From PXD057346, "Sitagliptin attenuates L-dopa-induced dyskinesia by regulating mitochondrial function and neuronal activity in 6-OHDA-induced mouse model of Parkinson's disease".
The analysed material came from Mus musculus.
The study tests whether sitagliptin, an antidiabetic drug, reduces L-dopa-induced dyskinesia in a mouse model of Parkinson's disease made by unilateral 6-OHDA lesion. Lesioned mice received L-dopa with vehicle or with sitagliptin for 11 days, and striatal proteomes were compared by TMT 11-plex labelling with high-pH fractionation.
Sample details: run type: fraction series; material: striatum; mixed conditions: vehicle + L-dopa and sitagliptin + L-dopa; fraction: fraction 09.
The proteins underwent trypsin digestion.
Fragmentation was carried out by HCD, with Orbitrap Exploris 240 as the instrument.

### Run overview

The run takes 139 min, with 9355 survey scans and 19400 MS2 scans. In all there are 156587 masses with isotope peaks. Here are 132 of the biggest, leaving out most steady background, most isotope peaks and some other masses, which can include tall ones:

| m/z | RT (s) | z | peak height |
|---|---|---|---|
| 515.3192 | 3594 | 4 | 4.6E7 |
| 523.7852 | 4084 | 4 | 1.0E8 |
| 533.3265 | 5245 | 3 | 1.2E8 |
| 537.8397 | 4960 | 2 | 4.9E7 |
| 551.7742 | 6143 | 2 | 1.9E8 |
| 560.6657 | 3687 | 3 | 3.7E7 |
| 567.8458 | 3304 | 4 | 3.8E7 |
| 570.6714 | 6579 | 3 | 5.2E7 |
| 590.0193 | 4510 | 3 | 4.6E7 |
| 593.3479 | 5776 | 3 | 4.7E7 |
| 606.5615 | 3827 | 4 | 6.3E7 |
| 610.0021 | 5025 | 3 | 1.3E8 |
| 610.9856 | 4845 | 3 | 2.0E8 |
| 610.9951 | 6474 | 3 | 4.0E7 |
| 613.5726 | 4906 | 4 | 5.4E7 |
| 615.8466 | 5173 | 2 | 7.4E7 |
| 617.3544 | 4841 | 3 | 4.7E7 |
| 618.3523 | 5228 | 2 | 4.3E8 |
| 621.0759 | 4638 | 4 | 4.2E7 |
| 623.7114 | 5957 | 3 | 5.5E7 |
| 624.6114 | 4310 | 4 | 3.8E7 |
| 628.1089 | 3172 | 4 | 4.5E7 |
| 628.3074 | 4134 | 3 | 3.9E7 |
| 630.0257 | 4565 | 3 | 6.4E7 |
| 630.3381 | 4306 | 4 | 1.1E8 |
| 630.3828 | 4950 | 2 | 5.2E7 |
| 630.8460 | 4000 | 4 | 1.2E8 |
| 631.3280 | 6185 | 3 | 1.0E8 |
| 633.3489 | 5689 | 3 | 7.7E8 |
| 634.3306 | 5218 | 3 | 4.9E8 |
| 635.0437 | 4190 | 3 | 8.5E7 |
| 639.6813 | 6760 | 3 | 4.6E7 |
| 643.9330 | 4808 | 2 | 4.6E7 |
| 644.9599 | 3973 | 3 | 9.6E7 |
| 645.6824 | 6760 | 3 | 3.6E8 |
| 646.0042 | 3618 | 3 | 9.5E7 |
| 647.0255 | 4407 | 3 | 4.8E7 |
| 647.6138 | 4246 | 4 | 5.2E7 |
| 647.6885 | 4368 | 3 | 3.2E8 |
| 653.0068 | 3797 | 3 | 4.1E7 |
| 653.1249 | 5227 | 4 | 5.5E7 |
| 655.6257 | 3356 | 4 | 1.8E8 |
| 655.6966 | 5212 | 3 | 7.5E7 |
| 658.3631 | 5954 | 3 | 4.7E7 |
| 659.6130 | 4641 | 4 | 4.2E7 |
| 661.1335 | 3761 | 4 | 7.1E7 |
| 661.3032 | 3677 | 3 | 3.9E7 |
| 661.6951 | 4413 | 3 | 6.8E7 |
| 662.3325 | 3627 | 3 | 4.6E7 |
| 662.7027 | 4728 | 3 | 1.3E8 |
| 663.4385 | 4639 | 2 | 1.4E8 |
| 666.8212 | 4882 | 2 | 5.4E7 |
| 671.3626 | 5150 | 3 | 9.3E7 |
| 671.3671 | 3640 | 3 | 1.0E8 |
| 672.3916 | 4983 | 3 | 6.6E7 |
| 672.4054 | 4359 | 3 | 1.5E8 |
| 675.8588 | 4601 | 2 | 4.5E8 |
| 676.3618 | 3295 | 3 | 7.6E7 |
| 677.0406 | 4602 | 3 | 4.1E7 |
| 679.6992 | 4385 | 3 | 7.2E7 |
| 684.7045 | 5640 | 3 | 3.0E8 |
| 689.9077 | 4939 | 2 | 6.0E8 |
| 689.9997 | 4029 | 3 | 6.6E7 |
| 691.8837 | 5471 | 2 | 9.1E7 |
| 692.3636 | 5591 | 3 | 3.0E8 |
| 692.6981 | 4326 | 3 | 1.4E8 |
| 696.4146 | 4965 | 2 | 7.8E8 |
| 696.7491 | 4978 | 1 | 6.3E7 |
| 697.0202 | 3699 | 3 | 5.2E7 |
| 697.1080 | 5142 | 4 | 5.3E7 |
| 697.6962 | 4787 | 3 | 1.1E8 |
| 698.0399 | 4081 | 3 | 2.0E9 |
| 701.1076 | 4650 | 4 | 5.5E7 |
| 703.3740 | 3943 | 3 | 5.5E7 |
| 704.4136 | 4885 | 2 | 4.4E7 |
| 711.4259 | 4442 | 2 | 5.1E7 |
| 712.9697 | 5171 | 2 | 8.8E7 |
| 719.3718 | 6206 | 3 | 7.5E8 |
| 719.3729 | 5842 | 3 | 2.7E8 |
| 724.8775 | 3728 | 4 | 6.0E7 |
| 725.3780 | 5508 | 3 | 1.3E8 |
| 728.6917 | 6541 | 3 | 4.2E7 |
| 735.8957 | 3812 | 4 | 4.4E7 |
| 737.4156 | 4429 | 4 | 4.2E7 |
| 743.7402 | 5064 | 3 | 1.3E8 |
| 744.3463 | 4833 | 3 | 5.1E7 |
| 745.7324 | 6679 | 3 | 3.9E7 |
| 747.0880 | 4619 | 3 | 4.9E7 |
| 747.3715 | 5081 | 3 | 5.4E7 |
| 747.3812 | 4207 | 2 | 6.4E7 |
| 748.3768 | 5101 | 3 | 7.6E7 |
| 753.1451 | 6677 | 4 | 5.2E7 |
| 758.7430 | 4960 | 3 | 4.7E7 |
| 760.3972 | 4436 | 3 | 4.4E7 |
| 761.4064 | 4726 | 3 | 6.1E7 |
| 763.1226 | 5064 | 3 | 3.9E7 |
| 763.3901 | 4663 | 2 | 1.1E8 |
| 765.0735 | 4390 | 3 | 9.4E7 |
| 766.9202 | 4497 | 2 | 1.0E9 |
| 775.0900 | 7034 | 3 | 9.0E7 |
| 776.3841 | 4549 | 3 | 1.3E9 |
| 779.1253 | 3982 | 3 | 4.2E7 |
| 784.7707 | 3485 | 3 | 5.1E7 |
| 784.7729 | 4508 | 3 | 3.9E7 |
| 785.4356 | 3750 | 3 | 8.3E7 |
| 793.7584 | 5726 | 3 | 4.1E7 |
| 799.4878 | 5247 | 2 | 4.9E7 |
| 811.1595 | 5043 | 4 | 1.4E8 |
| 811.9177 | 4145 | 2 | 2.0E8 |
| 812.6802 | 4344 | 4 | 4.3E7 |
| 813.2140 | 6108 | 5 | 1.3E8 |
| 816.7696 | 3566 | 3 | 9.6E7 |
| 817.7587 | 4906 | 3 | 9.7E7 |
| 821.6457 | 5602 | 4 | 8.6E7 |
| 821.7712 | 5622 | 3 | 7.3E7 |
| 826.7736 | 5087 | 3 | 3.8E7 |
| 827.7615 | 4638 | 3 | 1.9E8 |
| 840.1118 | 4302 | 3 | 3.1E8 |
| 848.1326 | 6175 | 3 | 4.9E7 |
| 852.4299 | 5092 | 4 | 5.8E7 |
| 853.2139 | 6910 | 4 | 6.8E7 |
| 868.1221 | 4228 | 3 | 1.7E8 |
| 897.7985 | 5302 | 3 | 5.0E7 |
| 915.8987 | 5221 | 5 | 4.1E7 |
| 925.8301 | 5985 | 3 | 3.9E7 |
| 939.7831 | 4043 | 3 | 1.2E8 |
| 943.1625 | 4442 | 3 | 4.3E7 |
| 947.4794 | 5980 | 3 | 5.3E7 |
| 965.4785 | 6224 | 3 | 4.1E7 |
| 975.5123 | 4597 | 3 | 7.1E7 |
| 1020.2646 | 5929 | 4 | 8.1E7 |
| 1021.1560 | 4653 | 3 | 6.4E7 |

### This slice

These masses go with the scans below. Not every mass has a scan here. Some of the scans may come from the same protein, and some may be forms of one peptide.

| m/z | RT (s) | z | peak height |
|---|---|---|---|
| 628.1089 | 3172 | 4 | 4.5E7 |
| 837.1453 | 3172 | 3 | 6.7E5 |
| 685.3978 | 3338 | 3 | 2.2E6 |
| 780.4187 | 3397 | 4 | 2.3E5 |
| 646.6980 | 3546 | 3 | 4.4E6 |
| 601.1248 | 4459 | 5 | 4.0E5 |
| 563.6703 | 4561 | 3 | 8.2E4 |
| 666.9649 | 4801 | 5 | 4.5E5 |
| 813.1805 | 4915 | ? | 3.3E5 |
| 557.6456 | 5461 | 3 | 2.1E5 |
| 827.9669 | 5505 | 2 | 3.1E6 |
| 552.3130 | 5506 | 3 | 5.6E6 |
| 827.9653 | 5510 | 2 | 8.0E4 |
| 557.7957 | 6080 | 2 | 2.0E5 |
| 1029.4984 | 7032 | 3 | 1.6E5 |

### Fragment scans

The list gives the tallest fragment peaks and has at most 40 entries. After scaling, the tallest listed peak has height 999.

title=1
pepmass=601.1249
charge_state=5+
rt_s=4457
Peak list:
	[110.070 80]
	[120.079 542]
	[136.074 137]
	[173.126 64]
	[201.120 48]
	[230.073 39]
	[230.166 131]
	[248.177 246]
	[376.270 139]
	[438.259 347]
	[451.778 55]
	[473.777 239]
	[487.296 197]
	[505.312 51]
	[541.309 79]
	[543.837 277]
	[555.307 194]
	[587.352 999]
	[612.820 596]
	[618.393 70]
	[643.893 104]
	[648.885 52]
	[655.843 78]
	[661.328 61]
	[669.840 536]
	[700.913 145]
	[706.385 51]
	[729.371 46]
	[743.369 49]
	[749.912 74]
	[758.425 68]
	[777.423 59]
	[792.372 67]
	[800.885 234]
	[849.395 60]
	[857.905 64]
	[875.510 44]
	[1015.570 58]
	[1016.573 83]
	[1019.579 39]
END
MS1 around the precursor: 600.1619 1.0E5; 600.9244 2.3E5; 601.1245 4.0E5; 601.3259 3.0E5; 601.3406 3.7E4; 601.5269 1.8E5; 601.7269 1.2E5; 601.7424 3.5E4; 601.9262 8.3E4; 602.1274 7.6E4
Matches: unassigned

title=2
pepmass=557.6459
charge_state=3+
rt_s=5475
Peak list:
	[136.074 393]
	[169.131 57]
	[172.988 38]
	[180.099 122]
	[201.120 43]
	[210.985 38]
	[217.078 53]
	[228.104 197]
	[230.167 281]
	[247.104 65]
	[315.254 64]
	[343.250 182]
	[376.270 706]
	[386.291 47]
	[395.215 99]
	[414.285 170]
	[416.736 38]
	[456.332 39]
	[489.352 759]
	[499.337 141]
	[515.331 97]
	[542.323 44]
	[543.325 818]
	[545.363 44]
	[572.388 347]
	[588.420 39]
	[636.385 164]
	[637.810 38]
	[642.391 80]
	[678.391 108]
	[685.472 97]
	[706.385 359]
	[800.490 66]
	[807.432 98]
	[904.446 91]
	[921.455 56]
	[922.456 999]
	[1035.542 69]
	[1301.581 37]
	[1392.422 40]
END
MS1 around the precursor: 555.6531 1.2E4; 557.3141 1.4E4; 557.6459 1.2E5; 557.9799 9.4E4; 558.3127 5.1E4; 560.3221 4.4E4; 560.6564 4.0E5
Matches: {"(tmt)-LAEYTDLM(ox)LK(tmt)": "near certain"}
Source protein: Calbindin (Calb1, P12658)
Peak assignments: immonium Y (136.074); int(TD) (217.078); cleaved tag (230.167); a1 (315.254); b1 (343.250); y1 (376.270); a2 (386.291); b2 (414.285); y2 (489.352); a3 (515.331); b3 (543.325); y3-CH4SO (572.388); y3 (636.385); a4 (678.391); y4-CH4SO (685.472); b4 (706.385); b5 (807.432); b6-H2O (904.446); b6 (922.456); b7 (1035.542)

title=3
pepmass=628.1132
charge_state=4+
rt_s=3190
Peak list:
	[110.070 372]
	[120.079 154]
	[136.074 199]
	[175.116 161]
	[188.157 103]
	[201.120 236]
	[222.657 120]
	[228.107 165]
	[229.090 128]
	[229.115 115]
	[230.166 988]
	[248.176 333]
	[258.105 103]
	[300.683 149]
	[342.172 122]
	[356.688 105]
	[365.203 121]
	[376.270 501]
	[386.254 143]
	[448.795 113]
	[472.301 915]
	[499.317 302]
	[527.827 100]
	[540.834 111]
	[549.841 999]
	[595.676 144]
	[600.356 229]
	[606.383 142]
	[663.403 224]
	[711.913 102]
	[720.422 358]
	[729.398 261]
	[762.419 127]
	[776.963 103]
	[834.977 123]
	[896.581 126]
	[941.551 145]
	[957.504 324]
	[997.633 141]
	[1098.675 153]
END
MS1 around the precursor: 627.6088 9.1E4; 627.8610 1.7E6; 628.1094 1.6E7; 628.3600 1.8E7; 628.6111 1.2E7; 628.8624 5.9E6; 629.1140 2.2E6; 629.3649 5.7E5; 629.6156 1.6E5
Matches: {"NK(tmt)QELDINNITTYK(tmt)K(tmt)": "near certain"}
Source protein: Calbindin (Calb1, P12658)
Peak assignments: immonium Y (136.074); int(LD-CO) (201.120); int(NN) (229.090); int(LD) (229.115); cleaved tag (230.166); int(QE) (258.105); b3++ (300.683); int(INN) (342.172); b4-NH3++ (356.688); b4++ (365.203); y1 (376.270); y3++ (448.795); b2 (472.301); y4++ (499.317); y5-H2O++ (540.834); y5++ (549.841); b3 (600.356); y6++ (606.383); y7++ (663.403); y8-NH3++ (711.913); y8++ (720.422); b4 (729.398); y9++ (776.963); y3 (896.581); b6 (957.504); y4 (997.633); y5 (1098.675)

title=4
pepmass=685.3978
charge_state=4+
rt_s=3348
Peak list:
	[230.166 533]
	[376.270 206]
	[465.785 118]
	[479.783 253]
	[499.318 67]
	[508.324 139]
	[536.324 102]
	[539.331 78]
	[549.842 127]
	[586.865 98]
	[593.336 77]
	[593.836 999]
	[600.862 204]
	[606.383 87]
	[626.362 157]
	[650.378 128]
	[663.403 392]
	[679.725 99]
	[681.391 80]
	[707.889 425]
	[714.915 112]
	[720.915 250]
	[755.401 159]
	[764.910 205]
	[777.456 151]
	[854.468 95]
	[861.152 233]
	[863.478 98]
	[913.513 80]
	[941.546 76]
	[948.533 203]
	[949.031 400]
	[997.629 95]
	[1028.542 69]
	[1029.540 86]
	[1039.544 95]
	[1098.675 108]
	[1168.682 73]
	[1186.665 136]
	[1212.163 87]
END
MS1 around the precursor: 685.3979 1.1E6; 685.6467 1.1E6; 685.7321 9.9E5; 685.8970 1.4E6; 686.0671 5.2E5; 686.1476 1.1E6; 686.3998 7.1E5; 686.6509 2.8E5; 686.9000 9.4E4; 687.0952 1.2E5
Compared with scan 3, this peptide measures about 229.14 Da heavier. The peaks in common include scan 3's y1, y4, y4++, y5, y5++, y6++ and y7++. Moved by the same mass, divided by the ion's charge: scan 3's b4++ to 479.783, b6 to 1186.665.
Matches: {"(tmt)-NK(tmt)QELDINNITTYK(tmt)K(tmt)": "very likely"}
Source protein: Calbindin (Calb1, P12658)
Peak assignments: cleaved tag (230.166); y1 (376.270); b4++ (479.783); y4++ (499.318); b5++ (536.324); y5++ (549.842); b6++ (593.836); y6++ (606.383); b7++ (650.378); y7++ (663.403); y4 (997.629); y5 (1098.675); b6 (1186.665)
Probable co-eluting peptide: (tmt)-VSK(tmt)LEGQVESYK(tmt) (3+), giving y2 (539.331); y3 (626.362); y4 (755.401); y5 (854.468); y7 (1039.544)

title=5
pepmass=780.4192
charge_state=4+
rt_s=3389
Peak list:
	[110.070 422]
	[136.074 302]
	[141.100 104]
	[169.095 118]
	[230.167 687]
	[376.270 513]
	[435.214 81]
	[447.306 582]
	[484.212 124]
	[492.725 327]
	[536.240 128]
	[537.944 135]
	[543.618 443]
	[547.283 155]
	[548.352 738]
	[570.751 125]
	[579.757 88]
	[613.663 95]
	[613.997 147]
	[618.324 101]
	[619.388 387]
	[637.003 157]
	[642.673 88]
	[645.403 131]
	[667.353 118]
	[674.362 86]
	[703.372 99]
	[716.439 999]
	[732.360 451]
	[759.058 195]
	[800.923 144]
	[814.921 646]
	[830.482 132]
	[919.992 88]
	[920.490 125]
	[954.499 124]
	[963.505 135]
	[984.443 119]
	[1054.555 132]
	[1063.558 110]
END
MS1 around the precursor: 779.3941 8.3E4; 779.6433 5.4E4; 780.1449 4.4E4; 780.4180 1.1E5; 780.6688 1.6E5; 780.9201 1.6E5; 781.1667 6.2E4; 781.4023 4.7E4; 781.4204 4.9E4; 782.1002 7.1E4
Matches: {"(tmt)-TSEANHDSSLK(tmt)PLSISYNPATAK(tmt)": "near certain"}
Source protein: Carbonic anhydrase 1 (Ca1, P13634)
Peak assignments: immonium H (110.070); immonium Y (136.074); int(PA-CO) (141.100); int(PA) (169.095); cleaved tag (230.167); y1 (376.270); b6++ (435.214); y2 (447.306); b7-NH3++ (484.212); b7++ (492.725); b8++ (536.240); b11+++ (543.618); b3 (547.283); y3 (548.352); b9-H2O++ (570.751); b9++ (579.757); b13+++ (613.663); b13+++ 13C (613.997); b4 (618.324); y4 (619.388); b14+++ (642.673); int(SSLK(tmt)) (645.403); y5 (716.439); b5 (732.360); b11++ (814.921); y6 (830.482); b13++ (919.992); b13++ 13C (920.490); b14-H2O++ (954.499); b14++ (963.505); b7 (984.443); b16-H2O++ (1054.555); b16++ (1063.558)

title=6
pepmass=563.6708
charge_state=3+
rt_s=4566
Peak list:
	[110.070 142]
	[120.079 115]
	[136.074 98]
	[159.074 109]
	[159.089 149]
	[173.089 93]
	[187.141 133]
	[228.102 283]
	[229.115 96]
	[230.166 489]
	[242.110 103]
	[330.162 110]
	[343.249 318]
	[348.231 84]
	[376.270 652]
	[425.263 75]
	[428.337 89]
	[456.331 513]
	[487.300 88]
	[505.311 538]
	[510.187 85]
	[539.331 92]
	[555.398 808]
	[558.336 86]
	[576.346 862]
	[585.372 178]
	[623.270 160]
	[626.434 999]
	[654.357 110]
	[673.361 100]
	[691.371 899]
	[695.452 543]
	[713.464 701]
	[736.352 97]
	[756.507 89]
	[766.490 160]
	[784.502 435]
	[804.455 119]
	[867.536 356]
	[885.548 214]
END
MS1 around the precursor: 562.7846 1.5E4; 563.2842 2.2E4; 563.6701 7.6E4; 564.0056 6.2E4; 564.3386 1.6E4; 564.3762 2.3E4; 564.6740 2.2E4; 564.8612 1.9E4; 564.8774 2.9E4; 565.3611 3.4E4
Matches: {"(tmt)-LIVASATLDAEK(tmt)": "near certain"}
Source protein: Probable ATP-dependent RNA helicase DHX35 (Dhx35, A2ACQ1)
Peak assignments: int(AS) (159.074); int(AT) (173.089); int(LD) (229.115); cleaved tag (230.166); int(TLD) (330.162); b1 (343.249); y1 (376.270); a2 (428.337); b2 (456.331); y2-H2O (487.300); y2 (505.311); b3 (555.398); y3-H2O (558.336); y3 (576.346); b4 (626.434); y4-H2O (673.361); y4 (691.371); b5-H2O (695.452); b5 (713.464); a6 (756.507); b6-H2O (766.490); b6 (784.502); y5 (804.455); b7-H2O (867.536); b7 (885.548)

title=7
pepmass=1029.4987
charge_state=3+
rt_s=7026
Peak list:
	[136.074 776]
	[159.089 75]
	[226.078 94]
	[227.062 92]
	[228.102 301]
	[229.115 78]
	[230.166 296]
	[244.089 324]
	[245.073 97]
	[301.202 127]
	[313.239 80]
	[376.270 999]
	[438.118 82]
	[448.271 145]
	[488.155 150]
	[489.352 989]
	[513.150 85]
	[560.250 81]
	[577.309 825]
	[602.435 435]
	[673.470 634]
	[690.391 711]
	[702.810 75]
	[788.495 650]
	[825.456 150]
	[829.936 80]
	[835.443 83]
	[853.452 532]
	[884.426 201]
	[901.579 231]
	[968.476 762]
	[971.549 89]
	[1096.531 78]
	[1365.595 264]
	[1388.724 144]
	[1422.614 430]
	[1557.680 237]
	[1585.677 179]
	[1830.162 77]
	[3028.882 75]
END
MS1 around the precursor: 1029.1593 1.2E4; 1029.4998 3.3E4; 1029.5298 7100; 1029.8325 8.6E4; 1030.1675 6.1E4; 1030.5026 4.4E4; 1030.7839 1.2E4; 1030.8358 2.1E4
Matches: {"(tmt)-AFELYDQDGN(-nh3)GYIDENELDALLK(tmt)": "likely"}
Source protein: Calbindin (Calb1, P12658), if the peptide is right
Peak assignments: immonium Y (136.074); int(DE-H2O) (227.062); int(ID) (229.115); cleaved tag (230.166); int(DQ) (244.089); int(DE) (245.073); b1 (301.202); y1 (376.270); b2 (448.271); int(DENE) (488.155); y2 (489.352); b3 (577.309); y3 (602.435); y4 (673.470); b4 (690.391); y5 (788.495); a5 (825.456); b5-H2O (835.443); b5 (853.452); y6 (901.579); b6 (968.476); b7 (1096.531); b10 (1365.595); y10 (1388.724); b11 (1422.614); a12 (1557.680); b12 (1585.677)

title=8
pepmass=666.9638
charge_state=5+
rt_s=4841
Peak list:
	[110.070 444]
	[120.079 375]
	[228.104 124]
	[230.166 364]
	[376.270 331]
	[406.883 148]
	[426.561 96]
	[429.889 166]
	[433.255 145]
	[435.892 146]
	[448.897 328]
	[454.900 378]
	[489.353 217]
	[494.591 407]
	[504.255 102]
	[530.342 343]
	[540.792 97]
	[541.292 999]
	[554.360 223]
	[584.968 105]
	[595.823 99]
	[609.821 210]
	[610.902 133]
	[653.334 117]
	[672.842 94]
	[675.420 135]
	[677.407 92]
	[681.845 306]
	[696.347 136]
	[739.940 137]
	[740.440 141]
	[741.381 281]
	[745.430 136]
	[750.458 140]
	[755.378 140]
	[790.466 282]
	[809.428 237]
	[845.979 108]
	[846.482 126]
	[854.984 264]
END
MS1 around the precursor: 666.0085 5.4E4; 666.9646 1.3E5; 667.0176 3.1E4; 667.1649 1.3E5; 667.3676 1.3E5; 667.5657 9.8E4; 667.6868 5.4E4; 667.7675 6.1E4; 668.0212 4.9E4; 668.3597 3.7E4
Matches: {"(tmt)-K(tmt)YDTDHSGFIETEELK(tmt)NFLK(tmt)": "near certain"}
Source protein: Calbindin (Calb1, P12658)
Peak assignments: immonium H (110.070); immonium F (120.079); cleaved tag (230.166); y1 (376.270); b6+++ (406.883); b3++ (433.255); b7+++ (435.892); b8+++ (454.900); y2 (489.353); b5++ (541.292); y5++ (554.360); b6++ (609.821); y6++ (610.902); b7++ (653.334); b8-H2O++ (672.842); y7++ (675.420); b8++ (681.845); y8++ (739.940); y8++ 13C (740.440); y4 (750.458); b9++ (755.378); y9++ (790.466); y10-H2O++ (845.979); y10-H2O++ 13C (846.482); y10++ (854.984)

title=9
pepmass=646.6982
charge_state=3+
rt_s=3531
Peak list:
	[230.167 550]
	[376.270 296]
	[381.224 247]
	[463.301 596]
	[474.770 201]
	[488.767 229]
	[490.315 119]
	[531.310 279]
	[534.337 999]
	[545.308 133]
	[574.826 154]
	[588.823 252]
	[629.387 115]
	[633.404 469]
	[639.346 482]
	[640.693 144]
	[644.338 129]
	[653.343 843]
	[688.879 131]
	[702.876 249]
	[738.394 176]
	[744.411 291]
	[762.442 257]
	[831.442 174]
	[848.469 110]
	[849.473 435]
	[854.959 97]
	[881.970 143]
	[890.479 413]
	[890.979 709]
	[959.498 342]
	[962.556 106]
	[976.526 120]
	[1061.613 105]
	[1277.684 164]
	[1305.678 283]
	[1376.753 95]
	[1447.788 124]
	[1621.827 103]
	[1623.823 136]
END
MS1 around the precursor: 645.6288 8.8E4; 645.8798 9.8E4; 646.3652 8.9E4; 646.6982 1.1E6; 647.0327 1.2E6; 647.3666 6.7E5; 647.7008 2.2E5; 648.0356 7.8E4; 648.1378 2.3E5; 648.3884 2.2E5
Matches: {"(tmt)-FLRDSQLSEVASK(tmt)": "near certain"}
Source protein: Nucleolar and coiled-body phosphoprotein 1 (Nolc1, E9Q5C9)
Peak assignments: cleaved tag (230.167); y1 (376.270); b4++ (381.224); y2 (463.301); b6++ (488.767); b2 (490.315); y3 (534.337); b7++ (545.308); b8++ (588.823); b3-NH3 (629.387); y4 (633.404); precursor-H2O+++ (640.693); b9-H2O++ (644.338); b9++ (653.343); b10++ (702.876); b11++ (738.394); b4-NH3 (744.411); y5 (762.442); b5-NH3 (831.442); b5 (848.469); y6 (849.473); b6-NH3 (959.498); y7 (962.556); b6 (976.526); a9 (1277.684); b9 (1305.678)

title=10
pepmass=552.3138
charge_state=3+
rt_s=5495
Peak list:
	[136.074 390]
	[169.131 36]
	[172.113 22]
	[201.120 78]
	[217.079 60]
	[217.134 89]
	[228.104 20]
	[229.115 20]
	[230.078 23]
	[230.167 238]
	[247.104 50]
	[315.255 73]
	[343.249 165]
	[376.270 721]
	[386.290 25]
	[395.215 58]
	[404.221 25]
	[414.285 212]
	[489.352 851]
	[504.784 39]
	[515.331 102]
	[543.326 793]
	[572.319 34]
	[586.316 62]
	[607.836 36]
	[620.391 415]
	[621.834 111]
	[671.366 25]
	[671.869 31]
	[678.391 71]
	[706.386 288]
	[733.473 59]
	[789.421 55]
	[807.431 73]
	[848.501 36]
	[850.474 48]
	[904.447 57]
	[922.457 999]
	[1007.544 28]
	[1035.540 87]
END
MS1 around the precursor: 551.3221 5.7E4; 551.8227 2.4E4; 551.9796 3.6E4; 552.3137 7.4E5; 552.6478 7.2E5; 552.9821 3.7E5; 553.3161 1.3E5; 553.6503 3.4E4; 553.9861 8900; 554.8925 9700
Compared with scan 2, the neutral mass is about 16.00 Da lighter. Shared peaks include that scan's b2, b3, b4, b5, b6, b7, y1 and y2. Shifted by that mass: that scan's y3 to 620.391.
Matches: {"(tmt)-LAEYTDLMLK(tmt)": "near certain"}
Source protein: Calbindin (Calb1, P12658)
Peak assignments: immonium Y (136.074); int(DL-CO) (201.120); int(TD) (217.079); int(DL) (229.115); cleaved tag (230.167); a1 (315.255); b1 (343.249); y1 (376.270); a2 (386.290); b2 (414.285); y2 (489.352); a3 (515.331); b3 (543.326); y3 (620.391); a4 (678.391); b4 (706.386); y4 (733.473); b5-H2O (789.421); b5 (807.431); y5 (848.501); b6-H2O (904.447); b6 (922.457); a7 (1007.544); b7 (1035.540)

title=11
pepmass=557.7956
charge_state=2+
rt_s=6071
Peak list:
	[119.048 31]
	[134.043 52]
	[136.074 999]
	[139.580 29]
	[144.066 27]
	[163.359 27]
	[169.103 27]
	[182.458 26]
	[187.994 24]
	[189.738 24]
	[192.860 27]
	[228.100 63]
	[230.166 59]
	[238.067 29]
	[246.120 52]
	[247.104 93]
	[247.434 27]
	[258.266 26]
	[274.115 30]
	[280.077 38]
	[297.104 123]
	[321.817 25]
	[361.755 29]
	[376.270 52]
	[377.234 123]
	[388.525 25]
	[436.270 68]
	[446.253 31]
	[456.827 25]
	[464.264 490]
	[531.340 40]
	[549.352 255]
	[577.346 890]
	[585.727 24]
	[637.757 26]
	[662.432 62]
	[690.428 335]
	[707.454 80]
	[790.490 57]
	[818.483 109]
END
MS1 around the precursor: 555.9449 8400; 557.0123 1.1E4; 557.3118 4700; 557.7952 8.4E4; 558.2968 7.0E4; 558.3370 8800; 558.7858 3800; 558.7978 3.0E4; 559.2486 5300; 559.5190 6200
Matches: {"(tmt)-FSLLQYD": "near certain"}
Source protein: Adenine phosphoribosyltransferase (Aprt, P08030)
Peak assignments: y1 (134.043); immonium Y (136.074); cleaved tag (230.166); y2 (297.104); b1 (377.234); a2 (436.270); b2-H2O (446.253); b2 (464.264); a3 (549.352); b3 (577.346); a4 (662.432); b4 (690.428); a5 (790.490); b5 (818.483)

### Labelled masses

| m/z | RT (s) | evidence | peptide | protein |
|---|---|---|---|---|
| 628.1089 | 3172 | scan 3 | NK(tmt)QELDINNITTYK(tmt)K(tmt) | Calb1 |
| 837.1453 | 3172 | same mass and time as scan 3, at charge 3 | NK(tmt)QELDINNITTYK(tmt)K(tmt) | Calb1 |
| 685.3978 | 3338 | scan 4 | (tmt)-NK(tmt)QELDINNITTYK(tmt)K(tmt) | Calb1 |
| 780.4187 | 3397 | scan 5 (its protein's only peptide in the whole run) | (tmt)-TSEANHDSSLK(tmt)PLSISYNPATAK(tmt) | Ca1 (rests on one peptide) |
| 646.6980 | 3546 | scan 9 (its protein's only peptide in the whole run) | (tmt)-FLRDSQLSEVASK(tmt) | Nolc1 (rests on one peptide) |
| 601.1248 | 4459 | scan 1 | unknown | - |
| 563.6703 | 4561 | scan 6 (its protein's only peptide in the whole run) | (tmt)-LIVASATLDAEK(tmt) | Dhx35 (rests on one peptide) |
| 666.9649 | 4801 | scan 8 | (tmt)-K(tmt)YDTDHSGFIETEELK(tmt)NFLK(tmt) | Calb1 |
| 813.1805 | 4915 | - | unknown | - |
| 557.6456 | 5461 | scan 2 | (tmt)-LAEYTDLM(ox)LK(tmt) | Calb1 |
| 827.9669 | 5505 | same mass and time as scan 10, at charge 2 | (tmt)-LAEYTDLMLK(tmt) | Calb1 |
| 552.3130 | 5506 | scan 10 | (tmt)-LAEYTDLMLK(tmt) | Calb1 |
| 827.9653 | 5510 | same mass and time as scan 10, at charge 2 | (tmt)-LAEYTDLMLK(tmt) | Calb1 |
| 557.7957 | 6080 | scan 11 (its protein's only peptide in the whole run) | (tmt)-FSLLQYD | Aprt (rests on one peptide) |
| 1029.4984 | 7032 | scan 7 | (tmt)-AFELYDQDGN(-nh3)GYIDENELDALLK(tmt) (uncertain) | Calb1, if the peptide is right |

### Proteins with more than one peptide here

- Scans 2, 3, 4, 8 and 10: 3 peptides of Calbindin (Calb1, P12658). These scans cover residues 109-128, 143-152 and 222-236 of its 261 residues. Scan 7 may belong here too.